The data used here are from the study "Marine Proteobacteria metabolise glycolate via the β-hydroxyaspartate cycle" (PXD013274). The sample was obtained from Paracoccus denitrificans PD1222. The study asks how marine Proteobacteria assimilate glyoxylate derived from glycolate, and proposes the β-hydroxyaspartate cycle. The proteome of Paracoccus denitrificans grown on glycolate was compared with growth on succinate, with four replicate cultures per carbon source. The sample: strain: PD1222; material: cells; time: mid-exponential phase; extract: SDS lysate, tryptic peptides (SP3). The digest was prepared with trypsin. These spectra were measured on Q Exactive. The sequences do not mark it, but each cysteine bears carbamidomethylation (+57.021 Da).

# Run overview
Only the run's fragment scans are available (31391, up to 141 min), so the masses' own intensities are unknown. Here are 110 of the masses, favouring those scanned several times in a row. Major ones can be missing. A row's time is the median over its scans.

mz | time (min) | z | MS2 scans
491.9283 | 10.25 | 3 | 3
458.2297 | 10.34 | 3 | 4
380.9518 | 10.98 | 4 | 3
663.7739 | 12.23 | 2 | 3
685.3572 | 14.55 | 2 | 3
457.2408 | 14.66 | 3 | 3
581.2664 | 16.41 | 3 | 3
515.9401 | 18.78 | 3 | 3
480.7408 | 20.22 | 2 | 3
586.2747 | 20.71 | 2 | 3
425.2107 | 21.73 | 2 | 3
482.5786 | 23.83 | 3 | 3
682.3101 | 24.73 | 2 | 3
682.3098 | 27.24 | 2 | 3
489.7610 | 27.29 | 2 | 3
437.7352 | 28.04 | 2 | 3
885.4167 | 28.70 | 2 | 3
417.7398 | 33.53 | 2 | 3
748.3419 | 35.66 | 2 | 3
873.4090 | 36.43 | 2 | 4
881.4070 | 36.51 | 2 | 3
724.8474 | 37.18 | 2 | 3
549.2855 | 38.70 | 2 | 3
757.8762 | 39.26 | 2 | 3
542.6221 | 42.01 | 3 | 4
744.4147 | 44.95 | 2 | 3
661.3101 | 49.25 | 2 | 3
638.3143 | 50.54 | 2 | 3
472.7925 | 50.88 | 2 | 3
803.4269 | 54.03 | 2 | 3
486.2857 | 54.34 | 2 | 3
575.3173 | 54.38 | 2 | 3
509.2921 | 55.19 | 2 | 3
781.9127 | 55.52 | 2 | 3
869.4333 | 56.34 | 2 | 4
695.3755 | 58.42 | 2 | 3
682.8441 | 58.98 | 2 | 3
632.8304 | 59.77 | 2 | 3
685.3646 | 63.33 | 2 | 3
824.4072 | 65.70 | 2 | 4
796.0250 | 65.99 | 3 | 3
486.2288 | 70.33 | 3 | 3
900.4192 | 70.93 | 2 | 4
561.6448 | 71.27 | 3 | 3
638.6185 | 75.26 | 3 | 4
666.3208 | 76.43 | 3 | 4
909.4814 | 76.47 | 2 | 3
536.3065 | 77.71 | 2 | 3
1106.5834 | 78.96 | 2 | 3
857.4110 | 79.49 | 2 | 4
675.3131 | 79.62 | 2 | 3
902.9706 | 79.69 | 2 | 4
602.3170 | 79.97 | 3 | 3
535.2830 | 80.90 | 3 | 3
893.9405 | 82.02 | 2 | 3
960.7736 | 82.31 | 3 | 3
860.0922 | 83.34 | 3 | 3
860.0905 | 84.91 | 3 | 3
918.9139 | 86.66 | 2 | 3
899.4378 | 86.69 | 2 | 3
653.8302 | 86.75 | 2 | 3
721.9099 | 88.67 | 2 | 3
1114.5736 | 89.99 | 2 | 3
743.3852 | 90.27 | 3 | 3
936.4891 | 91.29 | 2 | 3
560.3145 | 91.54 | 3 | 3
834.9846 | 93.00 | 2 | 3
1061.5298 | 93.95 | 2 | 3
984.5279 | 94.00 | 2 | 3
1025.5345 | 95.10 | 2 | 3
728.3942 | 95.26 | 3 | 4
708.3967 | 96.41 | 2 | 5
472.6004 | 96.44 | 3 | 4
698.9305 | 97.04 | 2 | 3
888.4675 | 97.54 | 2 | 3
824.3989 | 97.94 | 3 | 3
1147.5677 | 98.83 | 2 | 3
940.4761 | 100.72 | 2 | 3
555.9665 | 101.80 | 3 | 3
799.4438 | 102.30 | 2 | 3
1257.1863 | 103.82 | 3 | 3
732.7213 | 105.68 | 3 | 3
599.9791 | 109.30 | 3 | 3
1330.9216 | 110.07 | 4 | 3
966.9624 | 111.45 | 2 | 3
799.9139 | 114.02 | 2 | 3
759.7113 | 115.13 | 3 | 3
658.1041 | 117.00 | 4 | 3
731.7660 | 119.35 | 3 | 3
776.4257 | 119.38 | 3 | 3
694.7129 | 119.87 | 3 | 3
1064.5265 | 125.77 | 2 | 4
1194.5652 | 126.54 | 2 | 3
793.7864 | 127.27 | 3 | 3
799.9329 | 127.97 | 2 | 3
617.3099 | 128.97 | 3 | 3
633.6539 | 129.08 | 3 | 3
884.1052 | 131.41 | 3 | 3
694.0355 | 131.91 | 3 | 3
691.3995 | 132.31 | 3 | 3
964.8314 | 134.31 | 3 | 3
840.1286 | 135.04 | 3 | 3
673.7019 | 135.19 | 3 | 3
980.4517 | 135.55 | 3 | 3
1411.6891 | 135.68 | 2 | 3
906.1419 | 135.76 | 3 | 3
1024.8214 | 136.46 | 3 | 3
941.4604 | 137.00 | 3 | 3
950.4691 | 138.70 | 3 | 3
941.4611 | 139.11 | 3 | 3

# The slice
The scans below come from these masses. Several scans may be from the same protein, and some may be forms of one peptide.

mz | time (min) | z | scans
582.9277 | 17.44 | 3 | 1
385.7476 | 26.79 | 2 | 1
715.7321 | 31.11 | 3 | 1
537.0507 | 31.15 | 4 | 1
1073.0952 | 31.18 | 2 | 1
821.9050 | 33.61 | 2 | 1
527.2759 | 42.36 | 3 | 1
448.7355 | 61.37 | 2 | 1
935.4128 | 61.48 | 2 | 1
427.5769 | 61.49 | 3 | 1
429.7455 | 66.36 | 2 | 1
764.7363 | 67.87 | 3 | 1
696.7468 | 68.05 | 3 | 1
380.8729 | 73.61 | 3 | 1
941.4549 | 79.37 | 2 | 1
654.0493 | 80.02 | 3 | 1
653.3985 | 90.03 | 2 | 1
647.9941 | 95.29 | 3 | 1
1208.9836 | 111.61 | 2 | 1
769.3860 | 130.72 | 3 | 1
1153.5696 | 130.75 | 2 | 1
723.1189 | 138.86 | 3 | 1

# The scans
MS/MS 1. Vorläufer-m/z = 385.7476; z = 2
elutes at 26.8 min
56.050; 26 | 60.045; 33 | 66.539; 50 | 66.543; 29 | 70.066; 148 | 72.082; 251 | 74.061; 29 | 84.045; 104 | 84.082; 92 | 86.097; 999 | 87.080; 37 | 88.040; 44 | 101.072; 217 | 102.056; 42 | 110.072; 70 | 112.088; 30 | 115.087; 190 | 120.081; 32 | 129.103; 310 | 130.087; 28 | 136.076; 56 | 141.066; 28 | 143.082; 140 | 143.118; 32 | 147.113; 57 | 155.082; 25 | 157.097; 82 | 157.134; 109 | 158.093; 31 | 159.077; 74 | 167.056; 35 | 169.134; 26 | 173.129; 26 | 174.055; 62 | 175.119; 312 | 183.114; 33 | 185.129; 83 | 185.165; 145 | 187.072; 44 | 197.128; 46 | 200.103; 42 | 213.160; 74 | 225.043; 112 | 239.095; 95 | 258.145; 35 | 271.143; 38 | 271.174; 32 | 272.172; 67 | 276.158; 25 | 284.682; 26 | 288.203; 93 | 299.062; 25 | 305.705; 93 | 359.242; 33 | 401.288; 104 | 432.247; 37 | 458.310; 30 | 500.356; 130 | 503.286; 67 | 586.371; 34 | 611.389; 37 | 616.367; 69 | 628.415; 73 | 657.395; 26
Sequence: AAQVILR (prob. 0.75)
Source protein: phosphoglucomutase (alpha-D-glucose-1,6-bisphosphate-dependent) (Pden_4423, A1BAE3), if the peptide is right
Ions assigned: 175.119: y1+ | 288.203: y2+ | 401.288: y3+ | 500.356: y4+ | 628.415: y5+ | 143.082: b2+ | 271.143: b3+ | 158.093: y1-NH3+ | 271.174: y2-NH3+ | 611.389: y5-NH3+ | 115.087: a2+ | 185.165: internal VI-CO | 200.103: internal AQ | 213.160: internal VI | 72.082: Imm-V | 84.045: Imm-Q-NH3 | 86.097: Imm-L/I | 101.072: Imm-Q | 112.088: Imm-R-NH3

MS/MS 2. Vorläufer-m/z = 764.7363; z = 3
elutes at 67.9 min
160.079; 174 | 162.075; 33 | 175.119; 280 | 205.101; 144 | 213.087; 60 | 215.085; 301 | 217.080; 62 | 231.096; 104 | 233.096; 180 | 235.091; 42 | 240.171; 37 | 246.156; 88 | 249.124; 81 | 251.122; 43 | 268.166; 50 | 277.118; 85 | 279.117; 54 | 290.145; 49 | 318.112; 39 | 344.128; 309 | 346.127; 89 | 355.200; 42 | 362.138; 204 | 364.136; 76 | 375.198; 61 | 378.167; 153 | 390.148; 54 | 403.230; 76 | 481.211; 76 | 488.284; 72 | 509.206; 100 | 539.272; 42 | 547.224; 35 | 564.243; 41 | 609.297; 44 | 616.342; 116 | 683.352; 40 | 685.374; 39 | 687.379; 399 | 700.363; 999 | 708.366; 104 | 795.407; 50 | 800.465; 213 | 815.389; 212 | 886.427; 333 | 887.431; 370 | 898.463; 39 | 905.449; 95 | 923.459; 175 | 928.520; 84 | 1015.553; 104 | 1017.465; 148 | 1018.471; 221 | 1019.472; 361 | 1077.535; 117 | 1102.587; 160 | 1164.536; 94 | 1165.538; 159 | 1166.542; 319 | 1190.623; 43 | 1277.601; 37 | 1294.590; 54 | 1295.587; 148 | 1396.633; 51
Sequence: AAETVHVSQPGLSSQIAQLEAR (prob. 0.99)
Source protein: Transcriptional regulator, LysR family (Pden_0724, A1AZZ2)
Ions assigned: 175.119: y1+ | 246.156: y2+ | 375.198: y3+ | 488.284: y4+ | 616.342: y5+ | 687.379: y6+ | 800.465: y7+ | 928.520: y8+ | 1015.553: y9+ | 1102.587: y10+ | 685.374: y13++ | 609.297: b6+ | 708.366: b7+ | 795.407: b8+ | 923.459: b9+ | 1077.535: b11+ | 539.272: b11++ | 1190.623: b12+ | 905.449: b9-H2O+ | 268.166: internal PGL | 355.200: internal PGLS
Probably co-isolated: MTEFMADPAEIDR [z=2] - 233.096: b2+ | 290.145: y2+ | 362.138: b3+ | 403.230: y3+ | 509.206: b4+ | 700.363: y6+ | 815.389: y7+ | 886.427: y8+ | 1017.465: y9+ | 1164.536: y10+

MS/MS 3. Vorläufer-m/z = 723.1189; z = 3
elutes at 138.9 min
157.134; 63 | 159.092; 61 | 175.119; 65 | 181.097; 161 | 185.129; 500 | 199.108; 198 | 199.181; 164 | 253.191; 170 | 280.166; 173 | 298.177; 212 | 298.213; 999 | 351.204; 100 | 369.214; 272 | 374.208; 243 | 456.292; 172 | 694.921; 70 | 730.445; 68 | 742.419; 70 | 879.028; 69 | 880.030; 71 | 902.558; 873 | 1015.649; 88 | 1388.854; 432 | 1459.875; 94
Sequence: LAIIPTVAPYLIPHLVPALR (prob. 0.90)
Source protein: Transcriptional regulator, LysR family (Pden_0724, A1AZZ2)
Ions assigned: 175.119: y1+ | 456.292: y4+ | 902.558: y8+ | 1015.649: y9+ | 1388.854: y12+ | 694.921: y12++ | 1459.875: y13+ | 730.445: y13++ | 879.028: y16++ | 185.129: b2+ | 298.213: b3+ | 157.134: a2+ | 181.097: internal PT-H2O | 199.108: internal PT | 280.166: internal PTV-H2O | 298.177: internal PTV | 369.214: internal PTVA | 374.208: internal PYL

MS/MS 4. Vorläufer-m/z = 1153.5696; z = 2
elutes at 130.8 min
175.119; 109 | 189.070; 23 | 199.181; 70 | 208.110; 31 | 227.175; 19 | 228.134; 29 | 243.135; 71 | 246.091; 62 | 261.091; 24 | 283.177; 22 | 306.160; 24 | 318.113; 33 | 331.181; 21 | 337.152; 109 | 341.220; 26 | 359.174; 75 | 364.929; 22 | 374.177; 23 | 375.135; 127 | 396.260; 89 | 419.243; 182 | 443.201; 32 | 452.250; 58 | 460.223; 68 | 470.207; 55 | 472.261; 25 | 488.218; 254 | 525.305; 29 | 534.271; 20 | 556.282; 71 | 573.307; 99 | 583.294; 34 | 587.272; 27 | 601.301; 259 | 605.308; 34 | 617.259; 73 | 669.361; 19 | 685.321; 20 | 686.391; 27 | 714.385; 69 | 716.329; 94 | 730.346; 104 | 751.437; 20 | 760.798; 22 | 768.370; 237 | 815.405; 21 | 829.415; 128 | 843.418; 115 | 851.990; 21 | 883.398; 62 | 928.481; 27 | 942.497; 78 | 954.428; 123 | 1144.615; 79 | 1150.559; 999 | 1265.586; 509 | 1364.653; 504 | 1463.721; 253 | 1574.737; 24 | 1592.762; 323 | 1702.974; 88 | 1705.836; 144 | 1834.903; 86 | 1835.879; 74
Sequence: ILGGMEIEVVDPVADYADLMR (prob. 0.99)
Source protein: phosphoglucomutase (alpha-D-glucose-1,6-bisphosphate-dependent) (Pden_4423, A1BAE3)
Ions assigned: 175.119: y1+ | 306.160: y2+ | 419.243: y3+ | 534.271: y4+ | 605.308: y5+ | 768.370: y6+ | 883.398: y7+ | 954.428: y8+ | 1150.559: y10+ | 1265.586: y11+ | 1364.653: y12+ | 1463.721: y13+ | 1592.762: y14+ | 1705.836: y15+ | 1834.903: y16+ | 227.175: b2+ | 341.220: b4+ | 472.261: b5+ | 601.301: b6+ | 714.385: b7+ | 942.497: b9+ | 583.294: b6-H2O+ | 199.181: a2+ | 573.307: a6+ | 686.391: a7+ | 189.070: internal GM | 228.134: internal LGG | 243.135: internal EI | 246.091: internal GGM | 261.091: internal ME | 318.113: internal GME | 359.174: internal LGGM | 374.177: internal MEI | 375.135: internal GGME

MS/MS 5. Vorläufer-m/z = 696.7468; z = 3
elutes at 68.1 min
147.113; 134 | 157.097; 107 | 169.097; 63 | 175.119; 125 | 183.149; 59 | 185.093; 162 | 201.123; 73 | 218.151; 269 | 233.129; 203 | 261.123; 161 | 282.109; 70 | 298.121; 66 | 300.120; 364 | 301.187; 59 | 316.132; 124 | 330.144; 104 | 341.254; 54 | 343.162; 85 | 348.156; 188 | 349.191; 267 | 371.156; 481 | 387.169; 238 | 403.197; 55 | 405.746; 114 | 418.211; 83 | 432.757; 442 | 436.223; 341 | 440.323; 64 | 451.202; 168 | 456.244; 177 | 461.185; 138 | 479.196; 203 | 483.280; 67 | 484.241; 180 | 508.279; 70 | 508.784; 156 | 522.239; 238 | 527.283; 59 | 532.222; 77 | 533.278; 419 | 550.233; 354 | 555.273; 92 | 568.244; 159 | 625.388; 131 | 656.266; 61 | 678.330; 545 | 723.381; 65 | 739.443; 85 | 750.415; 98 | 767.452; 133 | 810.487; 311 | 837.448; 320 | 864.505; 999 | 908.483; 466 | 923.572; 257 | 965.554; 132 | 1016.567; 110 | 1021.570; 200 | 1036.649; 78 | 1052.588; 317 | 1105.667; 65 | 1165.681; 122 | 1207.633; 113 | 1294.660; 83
Sequence: KVIVGQNALLSTPAASHLIR (prob. 0.99)
Source protein: phosphoglucomutase (alpha-D-glucose-1,6-bisphosphate-dependent) (Pden_4423, A1BAE3)
Ions assigned: 175.119: y1+ | 767.452: y7+ | 864.505: y8+ | 432.757: y8++ | 965.554: y9+ | 483.280: y9++ | 1052.588: y10+ | 1165.681: y11+ | 341.254: b3+ | 440.323: b4+ | 739.443: b7+ | 810.487: b8+ | 405.746: b8++ | 923.572: b9+ | 1036.649: b10+ | 1105.667: b11-H2O+

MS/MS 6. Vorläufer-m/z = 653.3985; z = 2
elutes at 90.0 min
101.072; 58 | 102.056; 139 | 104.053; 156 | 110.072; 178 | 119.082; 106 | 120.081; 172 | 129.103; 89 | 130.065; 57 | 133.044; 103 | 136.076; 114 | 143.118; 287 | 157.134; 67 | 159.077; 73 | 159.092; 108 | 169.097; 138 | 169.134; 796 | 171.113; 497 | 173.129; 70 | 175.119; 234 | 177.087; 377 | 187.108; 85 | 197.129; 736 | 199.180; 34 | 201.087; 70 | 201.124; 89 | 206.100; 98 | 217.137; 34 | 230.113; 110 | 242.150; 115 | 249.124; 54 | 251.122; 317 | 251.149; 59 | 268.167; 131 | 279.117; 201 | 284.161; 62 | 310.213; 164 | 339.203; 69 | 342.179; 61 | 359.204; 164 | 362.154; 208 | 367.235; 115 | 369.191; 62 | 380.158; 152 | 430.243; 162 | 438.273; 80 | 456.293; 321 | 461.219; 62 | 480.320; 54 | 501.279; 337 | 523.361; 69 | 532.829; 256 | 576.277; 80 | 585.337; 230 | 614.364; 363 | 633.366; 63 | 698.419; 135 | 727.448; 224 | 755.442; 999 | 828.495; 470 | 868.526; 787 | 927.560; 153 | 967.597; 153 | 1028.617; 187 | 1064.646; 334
Sequence: GLAPVLGIEPIAR (prob. 0.99)
Source protein: Transcriptional regulator, LysR family (Pden_0724, A1AZZ2)
Ions assigned: 175.119: y1+ | 456.293: y4+ | 585.337: y5+ | 698.419: y6+ | 755.442: y7+ | 868.526: y8+ | 967.597: y9+ | 1064.646: y10+ | 532.829: y10++ | 171.113: b2+ | 242.150: b3+ | 339.203: b4+ | 438.273: b5+ | 143.118: a2+ | 268.167: internal APV | 310.213: internal PVL | 367.235: internal PVLG | 480.320: internal PVLGI | 102.056: Imm-E

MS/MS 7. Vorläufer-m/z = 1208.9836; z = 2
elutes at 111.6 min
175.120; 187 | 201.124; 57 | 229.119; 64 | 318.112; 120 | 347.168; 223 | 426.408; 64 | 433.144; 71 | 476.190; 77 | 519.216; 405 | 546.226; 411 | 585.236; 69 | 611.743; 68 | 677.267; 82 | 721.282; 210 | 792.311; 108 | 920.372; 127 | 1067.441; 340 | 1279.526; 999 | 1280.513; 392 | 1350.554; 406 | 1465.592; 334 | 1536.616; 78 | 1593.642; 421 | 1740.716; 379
Sequence: DLMDAMFGADAPDFGAASDGDGDR (prob. 0.99)
Source protein: phosphoglucomutase (alpha-D-glucose-1,6-bisphosphate-dependent) (Pden_4423, A1BAE3)
Ions assigned: 175.120: y1+ | 347.168: y3+ | 519.216: y5+ | 721.282: y7+ | 792.311: y8+ | 920.372: y10+ | 1067.441: y11+ | 1279.526: y13+ | 1465.592: y15+ | 1536.616: y16+ | 1593.642: y17+ | 1740.716: y18+ | 229.119: b2+ | 546.226: b5+ | 677.267: b6+ | 1350.554: b13+ | 201.124: a2+ | 318.112: internal MDA

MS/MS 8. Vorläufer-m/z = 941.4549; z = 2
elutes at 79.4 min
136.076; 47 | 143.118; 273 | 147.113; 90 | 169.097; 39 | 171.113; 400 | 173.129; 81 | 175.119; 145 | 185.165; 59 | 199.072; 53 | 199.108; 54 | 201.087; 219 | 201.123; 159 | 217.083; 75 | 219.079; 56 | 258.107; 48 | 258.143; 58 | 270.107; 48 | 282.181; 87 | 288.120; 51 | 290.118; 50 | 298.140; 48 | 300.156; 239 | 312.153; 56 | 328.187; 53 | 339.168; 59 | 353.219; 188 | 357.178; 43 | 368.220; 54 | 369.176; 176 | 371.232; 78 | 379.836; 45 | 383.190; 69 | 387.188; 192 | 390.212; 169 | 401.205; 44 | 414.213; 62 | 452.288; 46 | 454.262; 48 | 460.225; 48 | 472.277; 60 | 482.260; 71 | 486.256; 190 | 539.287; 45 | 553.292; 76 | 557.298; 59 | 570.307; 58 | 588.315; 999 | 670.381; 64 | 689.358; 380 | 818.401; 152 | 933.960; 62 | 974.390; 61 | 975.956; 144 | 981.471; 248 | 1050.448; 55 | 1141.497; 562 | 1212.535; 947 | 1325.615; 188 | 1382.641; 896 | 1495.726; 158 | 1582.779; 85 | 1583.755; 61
Sequence: VAESLGLACYETPTGWK (prob. 0.99)
Source protein: phosphoglucomutase (alpha-D-glucose-1,6-bisphosphate-dependent) (Pden_4423, A1BAE3)
Ions assigned: 147.113: y1+ | 390.212: y3+ | 588.315: y5+ | 689.358: y6+ | 818.401: y7+ | 981.471: y8+ | 1141.497: y9+ | 1212.535: y10+ | 1325.615: y11+ | 1382.641: y12+ | 1495.726: y13+ | 171.113: b2+ | 300.156: b3+ | 387.188: b4+ | 557.298: b6+ | 670.381: b7+ | 570.307: y5-H2O+ | 369.176: b4-H2O+ | 482.260: b5-H2O+ | 539.287: b6-H2O+ | 143.118: a2+ | 173.129: internal SL-CO | 199.072: internal ES-H2O | 199.108: internal TP | 201.087: internal AE | 201.123: internal SL | 217.083: internal ES | 258.143: internal SLG | 270.107: internal AES-H2O | 288.120: internal AES | 357.178: internal TPTG | 371.232: internal SLGL | 401.205: internal AESL | 136.076: Imm-Y

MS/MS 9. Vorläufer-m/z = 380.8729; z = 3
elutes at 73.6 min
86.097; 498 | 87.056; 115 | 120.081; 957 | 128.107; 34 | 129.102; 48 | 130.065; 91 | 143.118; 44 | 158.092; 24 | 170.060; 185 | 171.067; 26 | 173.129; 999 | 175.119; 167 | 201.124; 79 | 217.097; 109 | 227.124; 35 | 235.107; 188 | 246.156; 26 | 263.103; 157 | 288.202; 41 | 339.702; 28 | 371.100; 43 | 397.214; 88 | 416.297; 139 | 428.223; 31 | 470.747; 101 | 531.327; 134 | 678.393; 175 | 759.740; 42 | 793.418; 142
Sequence: SIFDFDKIR (prob. 0.99)
Source protein: phosphoglucomutase (alpha-D-glucose-1,6-bisphosphate-dependent) (Pden_4423, A1BAE3)
Ions assigned: 175.119: y1+ | 288.202: y2+ | 416.297: y3+ | 531.327: y4+ | 678.393: y5+ | 339.702: y5++ | 793.418: y6+ | 397.214: y6++ | 470.747: y7++ | 201.124: b2+ | 158.092: y1-NH3+ | 173.129: a2+ | 235.107: internal FD-CO | 263.103: internal FD | 86.097: Imm-L/I | 120.081: Imm-F

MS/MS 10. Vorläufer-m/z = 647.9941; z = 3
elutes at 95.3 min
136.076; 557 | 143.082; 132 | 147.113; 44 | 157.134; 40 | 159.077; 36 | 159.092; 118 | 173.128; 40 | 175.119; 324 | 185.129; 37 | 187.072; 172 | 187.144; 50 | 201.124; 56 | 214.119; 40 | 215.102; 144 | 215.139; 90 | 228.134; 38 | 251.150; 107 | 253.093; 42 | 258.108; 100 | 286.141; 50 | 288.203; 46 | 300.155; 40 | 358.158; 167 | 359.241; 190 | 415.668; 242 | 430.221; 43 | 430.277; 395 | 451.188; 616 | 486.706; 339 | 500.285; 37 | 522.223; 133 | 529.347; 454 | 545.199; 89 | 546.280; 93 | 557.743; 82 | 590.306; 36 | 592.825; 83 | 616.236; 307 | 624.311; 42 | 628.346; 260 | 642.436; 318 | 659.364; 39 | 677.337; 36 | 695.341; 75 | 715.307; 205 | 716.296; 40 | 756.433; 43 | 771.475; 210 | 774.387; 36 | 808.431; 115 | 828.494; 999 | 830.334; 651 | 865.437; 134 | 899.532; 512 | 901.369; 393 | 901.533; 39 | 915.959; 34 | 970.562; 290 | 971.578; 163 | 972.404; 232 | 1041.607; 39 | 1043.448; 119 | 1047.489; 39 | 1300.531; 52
Sequence: HDYEAVDAAAAGELVAALR (prob. 0.99)
Source protein: phosphoglucomutase (alpha-D-glucose-1,6-bisphosphate-dependent) (Pden_4423, A1BAE3)
Ions assigned: 175.119: y1+ | 288.203: y2+ | 359.241: y3+ | 430.277: y4+ | 529.347: y5+ | 642.436: y6+ | 771.475: y7+ | 828.494: y8+ | 899.532: y9+ | 970.562: y10+ | 1041.607: y11+ | 253.093: b2+ | 545.199: b4+ | 616.236: b5+ | 715.307: b6+ | 358.158: b6++ | 830.334: b7+ | 415.668: b7++ | 901.369: b8+ | 451.188: b8++ | 972.404: b9+ | 486.706: b9++ | 1043.448: b10+ | 522.223: b10++ | 557.743: b11++ | 1300.531: b13+ | 143.082: internal AA | 157.134: internal AL-CO | 159.077: internal DA-CO | 185.129: internal AL | 187.072: internal DA | 214.119: internal AAA | 215.102: internal VD | 258.108: internal DAA | 286.141: internal AVD | 300.155: internal EAV | 136.076: Imm-Y

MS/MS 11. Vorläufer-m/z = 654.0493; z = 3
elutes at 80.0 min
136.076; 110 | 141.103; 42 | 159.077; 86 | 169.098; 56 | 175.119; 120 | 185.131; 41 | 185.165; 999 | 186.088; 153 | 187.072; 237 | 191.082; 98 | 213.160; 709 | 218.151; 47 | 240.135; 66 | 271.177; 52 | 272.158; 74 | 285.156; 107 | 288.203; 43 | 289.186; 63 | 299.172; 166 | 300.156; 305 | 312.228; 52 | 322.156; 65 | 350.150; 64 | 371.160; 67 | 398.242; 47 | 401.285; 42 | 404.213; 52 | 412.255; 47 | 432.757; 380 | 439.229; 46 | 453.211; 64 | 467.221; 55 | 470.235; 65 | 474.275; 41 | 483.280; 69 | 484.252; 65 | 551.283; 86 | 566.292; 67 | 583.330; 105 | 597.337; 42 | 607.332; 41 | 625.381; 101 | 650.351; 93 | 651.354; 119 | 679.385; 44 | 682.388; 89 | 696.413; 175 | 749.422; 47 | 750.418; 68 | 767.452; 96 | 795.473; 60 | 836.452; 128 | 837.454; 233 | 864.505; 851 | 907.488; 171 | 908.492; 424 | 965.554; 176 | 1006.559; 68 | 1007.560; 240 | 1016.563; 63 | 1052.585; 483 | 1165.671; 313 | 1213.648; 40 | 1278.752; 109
Relative to scan 5, the neutral mass is about 128.09 Da lighter. The peaks in common include that scan's y1+, y7+, y8+, y8++, y9+, y9++, y10+ and y11+. Shifted by that mass: scan 5's b3+ to 213.160 (b2+ here), b4+ to 312.228 (b3+ here), b8+ to 682.388 (b7+ here), b9+ to 795.473 (b8+ here).
Sequence: VIVGQNALLSTPAASHLIR (prob. 0.99)
Source protein: phosphoglucomutase (alpha-D-glucose-1,6-bisphosphate-dependent) (Pden_4423, A1BAE3)
Ions assigned: 175.119: y1+ | 288.203: y2+ | 401.285: y3+ | 625.381: y5+ | 696.413: y6+ | 767.452: y7+ | 864.505: y8+ | 432.757: y8++ | 965.554: y9+ | 483.280: y9++ | 1052.585: y10+ | 1165.671: y11+ | 1278.752: y12+ | 583.330: y17+++ | 213.160: b2+ | 312.228: b3+ | 682.388: b7+ | 795.473: b8+ | 271.177: y2-NH3+ | 679.385: y6-NH3+ | 474.275: y9-H2O++ | 185.165: a2+ | 141.103: internal PA-CO | 159.077: internal AS | 169.098: internal PA | 186.088: internal GQ | 240.135: internal PAA | 285.156: internal VGQ | 299.172: internal NAL | 398.242: internal IVGQ | 412.255: internal NALL
Probably co-isolated: GEIVASVVFDAAK [z=2] - 187.072: b2+ | 218.151: y2+ | 289.186: y3+ | 300.156: b3+ | 404.213: y4+ | 551.283: y5+ | 650.351: y6+ | 749.422: y7+ | 836.452: y8+ | 907.488: y9+ | 1006.559: y10+

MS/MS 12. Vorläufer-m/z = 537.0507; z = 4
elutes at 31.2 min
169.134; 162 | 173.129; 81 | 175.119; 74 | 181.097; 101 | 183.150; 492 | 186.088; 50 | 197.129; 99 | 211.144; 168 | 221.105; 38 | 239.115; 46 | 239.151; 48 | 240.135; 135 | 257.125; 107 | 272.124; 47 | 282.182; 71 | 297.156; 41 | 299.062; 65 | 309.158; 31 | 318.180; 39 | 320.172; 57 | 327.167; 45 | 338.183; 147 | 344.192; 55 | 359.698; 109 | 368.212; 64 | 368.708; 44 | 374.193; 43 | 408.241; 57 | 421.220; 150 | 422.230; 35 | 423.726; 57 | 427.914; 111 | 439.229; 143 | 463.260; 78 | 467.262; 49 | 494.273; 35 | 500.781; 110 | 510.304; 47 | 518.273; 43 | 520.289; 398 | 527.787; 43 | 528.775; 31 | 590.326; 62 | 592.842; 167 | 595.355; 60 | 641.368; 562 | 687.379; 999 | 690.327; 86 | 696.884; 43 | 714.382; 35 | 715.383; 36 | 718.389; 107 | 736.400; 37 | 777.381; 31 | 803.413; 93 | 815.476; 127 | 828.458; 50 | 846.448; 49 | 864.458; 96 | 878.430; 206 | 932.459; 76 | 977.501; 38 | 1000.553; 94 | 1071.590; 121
Sequence: TVHTVPTQPIAGQKPGTSGLR (prob. 0.99)
Source protein: phosphoglucomutase (alpha-D-glucose-1,6-bisphosphate-dependent) (Pden_4423, A1BAE3)
Ions assigned: 175.119: y1+ | 590.326: y6+ | 687.379: y7+ | 344.192: y7++ | 815.476: y8+ | 408.241: y8++ | 1000.553: y10+ | 500.781: y10++ | 1071.590: y11+ | 592.842: y12++ | 641.368: y13++ | 427.914: y13+++ | 338.183: b3+ | 439.229: b4+ | 318.180: b6++ | 736.400: b7+ | 864.458: b8+ | 463.260: y9-H2O++ | 527.787: y11-NH3++ | 696.884: y14-NH3++ | 320.172: b3-H2O+ | 421.220: b4-H2O+ | 520.289: b5-H2O+ | 718.389: b7-H2O+ | 359.698: b7-H2O++ | 846.448: b8-H2O+ | 423.726: b8-H2O++ | 173.129: a2+ | 169.134: internal VP-CO | 183.150: internal PI-CO | 186.088: internal GQ | 197.129: internal VP | 211.144: internal PI | 221.105: internal HT-H2O | 239.115: internal HT | 257.125: internal AGQ | 282.182: internal PIA | 309.158: internal PTQ-H2O | 327.167: internal PTQ | 467.262: internal PIAGQ | 595.355: internal PIAGQK
Probably co-isolated: AAEIDDELAK [z=2] - 272.124: b3+ | 690.327: y6+ | 803.413: y7+ | 932.459: y8+

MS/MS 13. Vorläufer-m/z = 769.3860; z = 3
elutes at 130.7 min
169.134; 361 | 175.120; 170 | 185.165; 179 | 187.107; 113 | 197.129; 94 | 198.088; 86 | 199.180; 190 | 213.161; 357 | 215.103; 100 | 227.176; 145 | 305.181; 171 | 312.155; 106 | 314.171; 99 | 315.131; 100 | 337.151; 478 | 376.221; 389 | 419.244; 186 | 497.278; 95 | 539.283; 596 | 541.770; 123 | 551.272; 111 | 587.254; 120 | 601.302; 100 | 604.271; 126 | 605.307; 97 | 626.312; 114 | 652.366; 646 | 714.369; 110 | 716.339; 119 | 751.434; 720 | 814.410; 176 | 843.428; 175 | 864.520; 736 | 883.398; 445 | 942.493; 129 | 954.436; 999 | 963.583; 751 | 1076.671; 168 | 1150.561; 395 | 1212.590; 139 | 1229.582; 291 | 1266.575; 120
Same neutral mass as scan 4, at another charge and at about the same time. Recurring here: scan 4's b6+, b9+, y1+, y3+, y5+, y7+, y8+ and y10+.
Sequence: ILGGMEIEVVDPVADYADLMR (prob. 0.99)
Source protein: phosphoglucomutase (alpha-D-glucose-1,6-bisphosphate-dependent) (Pden_4423, A1BAE3)
Ions assigned: 175.120: y1+ | 419.244: y3+ | 605.307: y5+ | 883.398: y7+ | 954.436: y8+ | 1150.561: y10+ | 227.176: b2+ | 601.302: b6+ | 843.428: b8+ | 942.493: b9+ | 199.180: a2+ | 312.155: internal VDP | 314.171: internal VVD

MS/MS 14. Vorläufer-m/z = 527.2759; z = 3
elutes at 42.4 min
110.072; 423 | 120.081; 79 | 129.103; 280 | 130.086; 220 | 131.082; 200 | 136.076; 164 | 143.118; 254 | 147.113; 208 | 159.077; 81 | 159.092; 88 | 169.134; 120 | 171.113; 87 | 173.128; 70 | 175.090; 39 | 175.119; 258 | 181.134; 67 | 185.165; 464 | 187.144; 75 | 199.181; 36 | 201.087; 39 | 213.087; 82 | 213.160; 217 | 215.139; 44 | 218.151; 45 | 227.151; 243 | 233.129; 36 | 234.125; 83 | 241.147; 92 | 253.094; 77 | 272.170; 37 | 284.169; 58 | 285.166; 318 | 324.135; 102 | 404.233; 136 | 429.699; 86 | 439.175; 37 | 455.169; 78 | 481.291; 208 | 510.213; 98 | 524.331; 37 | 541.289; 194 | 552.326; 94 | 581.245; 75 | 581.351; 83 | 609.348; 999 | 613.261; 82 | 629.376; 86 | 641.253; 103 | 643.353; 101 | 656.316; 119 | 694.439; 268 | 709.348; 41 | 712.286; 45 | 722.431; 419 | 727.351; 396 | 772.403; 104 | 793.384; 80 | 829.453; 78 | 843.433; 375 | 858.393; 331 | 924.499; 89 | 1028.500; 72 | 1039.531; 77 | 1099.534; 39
Sequence: RQPVAGIMADHWAK (prob. 0.99)
Source protein: phosphoglucomutase (alpha-D-glucose-1,6-bisphosphate-dependent) (Pden_4423, A1BAE3)
Ions assigned: 147.113: y1+ | 218.151: y2+ | 404.233: y3+ | 541.289: y4+ | 656.316: y5+ | 727.351: y6+ | 858.393: y7+ | 429.699: y7++ | 1028.500: y9+ | 1099.534: y10+ | 285.166: b2+ | 481.291: b4+ | 241.147: b4++ | 552.326: b5+ | 609.348: b6+ | 722.431: b7+ | 924.499: b9+ | 1039.531: b10+ | 129.103: y1-H2O+ | 130.086: y1-NH3+ | 709.348: y6-H2O+ | 524.331: a5+ | 581.351: a6+ | 694.439: a7+ | 143.118: internal VA-CO | 171.113: internal VA | 253.094: internal DH | 439.175: internal DHW | 455.169: internal MADH | 510.213: internal ADHW | 110.072: Imm-H | 159.092: Imm-W

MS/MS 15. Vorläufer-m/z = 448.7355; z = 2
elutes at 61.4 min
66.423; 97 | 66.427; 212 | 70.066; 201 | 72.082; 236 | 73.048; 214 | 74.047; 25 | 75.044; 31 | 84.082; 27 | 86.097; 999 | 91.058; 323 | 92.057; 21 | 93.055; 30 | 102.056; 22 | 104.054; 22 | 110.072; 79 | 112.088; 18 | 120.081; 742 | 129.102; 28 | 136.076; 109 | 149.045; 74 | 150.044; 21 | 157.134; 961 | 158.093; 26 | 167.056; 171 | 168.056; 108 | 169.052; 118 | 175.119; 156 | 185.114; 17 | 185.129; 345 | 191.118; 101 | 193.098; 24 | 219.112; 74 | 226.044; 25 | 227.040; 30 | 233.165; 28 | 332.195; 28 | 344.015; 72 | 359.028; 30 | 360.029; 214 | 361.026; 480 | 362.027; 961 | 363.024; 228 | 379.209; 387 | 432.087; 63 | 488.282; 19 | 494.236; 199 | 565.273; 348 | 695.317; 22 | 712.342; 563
Sequence: ALFADGFR (prob. 0.99)
Source protein: phosphoglucomutase (alpha-D-glucose-1,6-bisphosphate-dependent) (Pden_4423, A1BAE3)
Ions assigned: 175.119: y1+ | 379.209: y3+ | 494.236: y4+ | 565.273: y5+ | 712.342: y6+ | 185.129: b2+ | 332.195: b3+ | 158.093: y1-NH3+ | 695.317: y6-NH3+ | 157.134: a2+ | 191.118: internal FA-CO | 219.112: internal FA | 86.097: Imm-L/I | 112.088: Imm-R-NH3 | 120.081: Imm-F

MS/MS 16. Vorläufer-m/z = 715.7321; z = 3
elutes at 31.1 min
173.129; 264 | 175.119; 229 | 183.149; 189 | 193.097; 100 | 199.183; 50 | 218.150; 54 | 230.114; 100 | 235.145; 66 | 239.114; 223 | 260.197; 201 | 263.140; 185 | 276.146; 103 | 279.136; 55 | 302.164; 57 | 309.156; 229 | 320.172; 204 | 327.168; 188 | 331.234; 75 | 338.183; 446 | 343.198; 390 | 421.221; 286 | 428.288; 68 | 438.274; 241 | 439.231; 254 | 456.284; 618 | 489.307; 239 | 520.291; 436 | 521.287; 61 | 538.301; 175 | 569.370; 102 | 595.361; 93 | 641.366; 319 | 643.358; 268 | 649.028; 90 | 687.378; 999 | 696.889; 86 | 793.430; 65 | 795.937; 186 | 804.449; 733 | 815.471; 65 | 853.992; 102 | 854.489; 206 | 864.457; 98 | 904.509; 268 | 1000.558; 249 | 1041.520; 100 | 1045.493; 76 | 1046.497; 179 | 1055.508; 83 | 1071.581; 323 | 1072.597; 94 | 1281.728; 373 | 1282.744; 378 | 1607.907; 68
Same neutral mass as scan 12, at another charge and at about the same time. Shared peaks include that scan's b4+, b8+, y1+, y7+, y8+, y10+, y11+ and y13++.
Sequence: TVHTVPTQPIAGQKPGTSGLR (prob. 0.90)
Source protein: phosphoglucomutase (alpha-D-glucose-1,6-bisphosphate-dependent) (Pden_4423, A1BAE3)
Ions assigned: 175.119: y1+ | 687.378: y7+ | 815.471: y8+ | 1000.558: y10+ | 1071.581: y11+ | 1281.728: y13+ | 641.366: y13++ | 1607.907: y16+ | 804.449: y16++ | 853.992: y17++ | 904.509: y18++ | 649.028: y19+++ | 338.183: b3+ | 439.231: b4+ | 538.301: b5+ | 864.457: b8+ | 696.889: y14-NH3++ | 795.937: y16-NH3++ | 320.172: b3-H2O+ | 421.221: b4-H2O+ | 520.291: b5-H2O+ | 173.129: a2+ | 230.114: internal TQ | 239.114: internal HT | 309.156: internal PTQ-H2O | 327.168: internal PTQ | 595.361: internal PIAGQK | 854.489: y17++ isotope

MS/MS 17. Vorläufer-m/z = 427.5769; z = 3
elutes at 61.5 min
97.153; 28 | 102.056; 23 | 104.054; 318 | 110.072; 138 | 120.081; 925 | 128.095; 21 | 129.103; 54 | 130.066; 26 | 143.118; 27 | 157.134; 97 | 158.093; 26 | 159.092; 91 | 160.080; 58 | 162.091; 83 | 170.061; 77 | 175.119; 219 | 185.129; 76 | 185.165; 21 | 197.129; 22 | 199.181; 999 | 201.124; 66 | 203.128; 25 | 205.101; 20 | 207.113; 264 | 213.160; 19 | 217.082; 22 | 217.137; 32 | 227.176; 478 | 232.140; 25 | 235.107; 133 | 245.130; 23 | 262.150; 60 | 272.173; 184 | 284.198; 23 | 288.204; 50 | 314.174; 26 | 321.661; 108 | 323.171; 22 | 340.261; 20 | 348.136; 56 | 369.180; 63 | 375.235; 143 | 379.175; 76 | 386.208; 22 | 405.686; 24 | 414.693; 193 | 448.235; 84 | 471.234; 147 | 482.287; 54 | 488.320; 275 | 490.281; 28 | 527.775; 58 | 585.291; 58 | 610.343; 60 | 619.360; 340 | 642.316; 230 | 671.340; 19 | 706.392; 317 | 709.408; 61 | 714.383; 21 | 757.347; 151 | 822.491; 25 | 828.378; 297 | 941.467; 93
Sequence: LLLLADGHCLR (prob. 0.99)
Source protein: Transcriptional regulator, LysR family (Pden_0724, A1AZZ2)
Ions assigned: 175.119: y1+ | 288.204: y2+ | 448.235: y3+ | 585.291: y4+ | 642.316: y5+ | 321.661: y5++ | 757.347: y6+ | 379.175: y6++ | 828.378: y7+ | 414.693: y7++ | 941.467: y8+ | 471.234: y8++ | 527.775: y9++ | 227.176: b2+ | 340.261: b3+ | 158.093: y1-NH3+ | 405.686: y7-H2O++ | 199.181: a2+ | 157.134: internal LA-CO | 185.129: internal LA | 110.072: Imm-H

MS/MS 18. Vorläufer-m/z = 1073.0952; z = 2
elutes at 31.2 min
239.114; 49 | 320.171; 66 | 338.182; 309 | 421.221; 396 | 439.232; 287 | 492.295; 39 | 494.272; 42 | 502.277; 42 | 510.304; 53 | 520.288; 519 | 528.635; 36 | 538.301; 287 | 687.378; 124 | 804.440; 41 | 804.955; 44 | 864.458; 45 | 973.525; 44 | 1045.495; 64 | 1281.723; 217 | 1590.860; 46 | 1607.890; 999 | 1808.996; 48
The same neutral mass as scan 16, in a different charge state and at about the same time. Recurring here: scan 16's b3+, b4+, b5+, b8+, y7+, y13+, y16+ and y16++.
Sequence: TVHTVPTQPIAGQKPGTSGLR (prob. 0.90)
Source protein: phosphoglucomutase (alpha-D-glucose-1,6-bisphosphate-dependent) (Pden_4423, A1BAE3)
Ions assigned: 687.378: y7+ | 1281.723: y13+ | 1607.890: y16+ | 804.440: y16++ | 338.182: b3+ | 439.232: b4+ | 538.301: b5+ | 864.458: b8+ | 1590.860: y16-NH3+ | 320.171: b3-H2O+ | 421.221: b4-H2O+ | 520.288: b5-H2O+ | 510.304: a5+ | 239.114: internal HT

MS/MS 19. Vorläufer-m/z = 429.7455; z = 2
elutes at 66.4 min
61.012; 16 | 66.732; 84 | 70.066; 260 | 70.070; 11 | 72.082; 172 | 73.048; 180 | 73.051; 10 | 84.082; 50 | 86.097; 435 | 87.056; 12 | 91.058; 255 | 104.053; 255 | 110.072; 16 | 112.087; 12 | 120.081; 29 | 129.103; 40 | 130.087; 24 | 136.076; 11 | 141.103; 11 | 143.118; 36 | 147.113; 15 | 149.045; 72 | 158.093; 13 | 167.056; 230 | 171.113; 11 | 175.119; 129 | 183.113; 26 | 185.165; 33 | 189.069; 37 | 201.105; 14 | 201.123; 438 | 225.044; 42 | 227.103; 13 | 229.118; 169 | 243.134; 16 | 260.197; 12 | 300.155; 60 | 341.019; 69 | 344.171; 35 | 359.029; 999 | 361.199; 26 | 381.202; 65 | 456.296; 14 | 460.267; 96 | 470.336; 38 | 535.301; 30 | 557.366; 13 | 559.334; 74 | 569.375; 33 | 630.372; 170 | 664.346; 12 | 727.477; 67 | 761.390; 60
Sequence: DLAVVWR (prob. 0.98)
Source protein: Transcriptional regulator, LysR family (Pden_0724, A1AZZ2)
Ions assigned: 175.119: y1+ | 361.199: y2+ | 460.267: y3+ | 559.334: y4+ | 630.372: y5+ | 229.118: b2+ | 300.155: b3+ | 158.093: y1-NH3+ | 344.171: y2-NH3+ | 201.123: a2+ | 72.082: Imm-V | 86.097: Imm-L/I | 112.087: Imm-R-NH3

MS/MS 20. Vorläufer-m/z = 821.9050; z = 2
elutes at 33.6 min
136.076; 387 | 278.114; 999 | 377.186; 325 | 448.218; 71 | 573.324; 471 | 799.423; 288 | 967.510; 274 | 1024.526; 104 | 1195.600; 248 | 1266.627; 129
Sequence: YNVANGGPAPEPVTEK (prob. 0.99)
Source protein: phosphoglucomutase (alpha-D-glucose-1,6-bisphosphate-dependent) (Pden_4423, A1BAE3)
Ions assigned: 573.324: y5+ | 799.423: y7+ | 967.510: y9+ | 1024.526: y10+ | 1195.600: y12+ | 278.114: b2+ | 377.186: b3+ | 448.218: b4+ | 1266.627: b13+ | 136.076: Imm-Y

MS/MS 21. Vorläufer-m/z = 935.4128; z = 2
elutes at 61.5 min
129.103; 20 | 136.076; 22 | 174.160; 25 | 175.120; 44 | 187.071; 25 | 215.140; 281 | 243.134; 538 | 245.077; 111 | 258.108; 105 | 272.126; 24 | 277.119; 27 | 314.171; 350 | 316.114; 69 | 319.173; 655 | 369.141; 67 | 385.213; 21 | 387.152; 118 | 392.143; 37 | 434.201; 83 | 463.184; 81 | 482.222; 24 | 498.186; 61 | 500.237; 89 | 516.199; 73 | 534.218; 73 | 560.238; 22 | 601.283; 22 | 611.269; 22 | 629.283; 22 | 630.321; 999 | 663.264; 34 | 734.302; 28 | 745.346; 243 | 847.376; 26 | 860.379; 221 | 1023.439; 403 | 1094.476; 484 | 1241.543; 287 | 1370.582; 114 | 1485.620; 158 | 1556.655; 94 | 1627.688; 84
Sequence: IEAADEFAYDDPVDGSR (prob. 0.99)
Source protein: phosphoglucomutase (alpha-D-glucose-1,6-bisphosphate-dependent) (Pden_4423, A1BAE3)
Ions assigned: 175.120: y1+ | 319.173: y3+ | 434.201: y4+ | 630.321: y6+ | 745.346: y7+ | 860.379: y8+ | 1023.439: y9+ | 1094.476: y10+ | 1241.543: y11+ | 1370.582: y12+ | 1485.620: y13+ | 1556.655: y14+ | 1627.688: y15+ | 243.134: b2+ | 314.171: b3+ | 385.213: b4+ | 500.237: b5+ | 629.283: b6+ | 847.376: b8+ | 734.302: y13-H2O++ | 482.222: b5-H2O+ | 611.269: b6-H2O+ | 215.140: a2+ | 601.283: a6+ | 187.071: internal AD | 245.077: internal DE | 258.108: internal AAD | 272.126: internal EAA | 277.119: internal EF | 316.114: internal ADE | 387.152: internal EAAD | 392.143: internal DEF | 463.184: internal ADEF | 136.076: Imm-Y

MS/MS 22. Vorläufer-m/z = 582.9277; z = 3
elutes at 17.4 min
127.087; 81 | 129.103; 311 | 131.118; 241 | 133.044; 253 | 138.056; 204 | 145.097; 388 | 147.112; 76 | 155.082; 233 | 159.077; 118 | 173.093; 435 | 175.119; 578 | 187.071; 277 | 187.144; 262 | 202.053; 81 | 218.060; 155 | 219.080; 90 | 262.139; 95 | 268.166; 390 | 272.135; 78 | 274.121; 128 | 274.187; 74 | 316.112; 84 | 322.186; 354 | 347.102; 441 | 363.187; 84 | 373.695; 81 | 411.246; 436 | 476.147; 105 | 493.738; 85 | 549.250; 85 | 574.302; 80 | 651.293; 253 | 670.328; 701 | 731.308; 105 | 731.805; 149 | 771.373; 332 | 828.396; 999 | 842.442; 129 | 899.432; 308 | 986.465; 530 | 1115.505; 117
Sequence: ATLCGEESAGTGSDHVR (prob. 0.99)
Source protein: phosphoglucomutase (alpha-D-glucose-1,6-bisphosphate-dependent) (Pden_4423, A1BAE3)
Ions assigned: 175.119: y1+ | 274.187: y2+ | 411.246: y3+ | 670.328: y6+ | 771.373: y7+ | 828.396: y8+ | 899.432: y9+ | 986.465: y10+ | 493.738: y10++ | 1115.505: y11+ | 651.293: y13++ | 731.308: y14++ | 173.093: b2+ | 549.250: y11-H2O++ | 155.082: b2-H2O+ | 268.166: b3-H2O+ | 145.097: a2+ | 159.077: internal SA | 187.071: internal GE | 218.060: internal CG | 274.121: internal LC | 316.112: internal GEE | 347.102: internal CGE | 476.147: internal CGEE | 133.044: Imm-C(cam) | 731.805: y14++ isotope

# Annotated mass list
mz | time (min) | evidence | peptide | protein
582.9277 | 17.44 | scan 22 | ATLCGEESAGTGSDHVR | phosphoglucomutase (alpha-D-glucose-1,6-bisphosphate-dependent) (A1BAE3)
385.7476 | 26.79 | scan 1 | AAQVILR (uncertain) | phosphoglucomutase (alpha-D-glucose-1,6-bisphosphate-dependent) (A1BAE3), if the peptide is right
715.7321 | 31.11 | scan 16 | TVHTVPTQPIAGQKPGTSGLR | phosphoglucomutase (alpha-D-glucose-1,6-bisphosphate-dependent) (A1BAE3)
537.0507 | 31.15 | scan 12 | TVHTVPTQPIAGQKPGTSGLR | phosphoglucomutase (alpha-D-glucose-1,6-bisphosphate-dependent) (A1BAE3)
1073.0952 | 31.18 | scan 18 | TVHTVPTQPIAGQKPGTSGLR | phosphoglucomutase (alpha-D-glucose-1,6-bisphosphate-dependent) (A1BAE3)
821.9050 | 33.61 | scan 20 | YNVANGGPAPEPVTEK | phosphoglucomutase (alpha-D-glucose-1,6-bisphosphate-dependent) (A1BAE3)
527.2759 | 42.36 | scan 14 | RQPVAGIMADHWAK | phosphoglucomutase (alpha-D-glucose-1,6-bisphosphate-dependent) (A1BAE3)
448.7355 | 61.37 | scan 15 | ALFADGFR | phosphoglucomutase (alpha-D-glucose-1,6-bisphosphate-dependent) (A1BAE3)
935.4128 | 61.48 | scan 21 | IEAADEFAYDDPVDGSR | phosphoglucomutase (alpha-D-glucose-1,6-bisphosphate-dependent) (A1BAE3)
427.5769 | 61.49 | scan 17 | LLLLADGHCLR | Transcriptional regulator, LysR family (A1AZZ2)
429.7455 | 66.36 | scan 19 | DLAVVWR | Transcriptional regulator, LysR family (A1AZZ2)
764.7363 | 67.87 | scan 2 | AAETVHVSQPGLSSQIAQLEAR | Transcriptional regulator, LysR family (A1AZZ2)
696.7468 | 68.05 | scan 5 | KVIVGQNALLSTPAASHLIR | phosphoglucomutase (alpha-D-glucose-1,6-bisphosphate-dependent) (A1BAE3)
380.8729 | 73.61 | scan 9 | SIFDFDKIR | phosphoglucomutase (alpha-D-glucose-1,6-bisphosphate-dependent) (A1BAE3)
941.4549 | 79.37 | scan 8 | VAESLGLACYETPTGWK | phosphoglucomutase (alpha-D-glucose-1,6-bisphosphate-dependent) (A1BAE3)
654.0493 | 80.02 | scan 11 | VIVGQNALLSTPAASHLIR | phosphoglucomutase (alpha-D-glucose-1,6-bisphosphate-dependent) (A1BAE3)
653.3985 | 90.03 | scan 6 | GLAPVLGIEPIAR | Transcriptional regulator, LysR family (A1AZZ2)
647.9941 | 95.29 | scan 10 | HDYEAVDAAAAGELVAALR | phosphoglucomutase (alpha-D-glucose-1,6-bisphosphate-dependent) (A1BAE3)
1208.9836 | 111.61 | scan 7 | DLMDAMFGADAPDFGAASDGDGDR | phosphoglucomutase (alpha-D-glucose-1,6-bisphosphate-dependent) (A1BAE3)
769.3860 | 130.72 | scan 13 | ILGGMEIEVVDPVADYADLMR | phosphoglucomutase (alpha-D-glucose-1,6-bisphosphate-dependent) (A1BAE3)
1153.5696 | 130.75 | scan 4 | ILGGMEIEVVDPVADYADLMR | phosphoglucomutase (alpha-D-glucose-1,6-bisphosphate-dependent) (A1BAE3)
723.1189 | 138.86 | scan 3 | LAIIPTVAPYLIPHLVPALR | Transcriptional regulator, LysR family (A1AZZ2)

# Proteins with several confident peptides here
- Scans 2, 3, 6, 17 and 19: 5 peptides of Transcriptional regulator, LysR family (Pden_0724, A1AZZ2). These scans cover residues 23-44, 99-118, 195-205, 271-277 and 295-307 of its 327 residues.
- Scans 4, 5, 7, 8, 9, 10, 11, 12, 13, 14, 15, 16, 18, 20, 21 and 22: 13 peptides of phosphoglucomutase (alpha-D-glucose-1,6-bisphosphate-dependent) (Pden_4423, A1BAE3). These scans cover residues 2-22, 81-100, 127-142, 170-207, 259-282, 331-347, 358-374, 393-406, 415-433 and 449-465 of its 543 residues. Scan 1 may belong here too.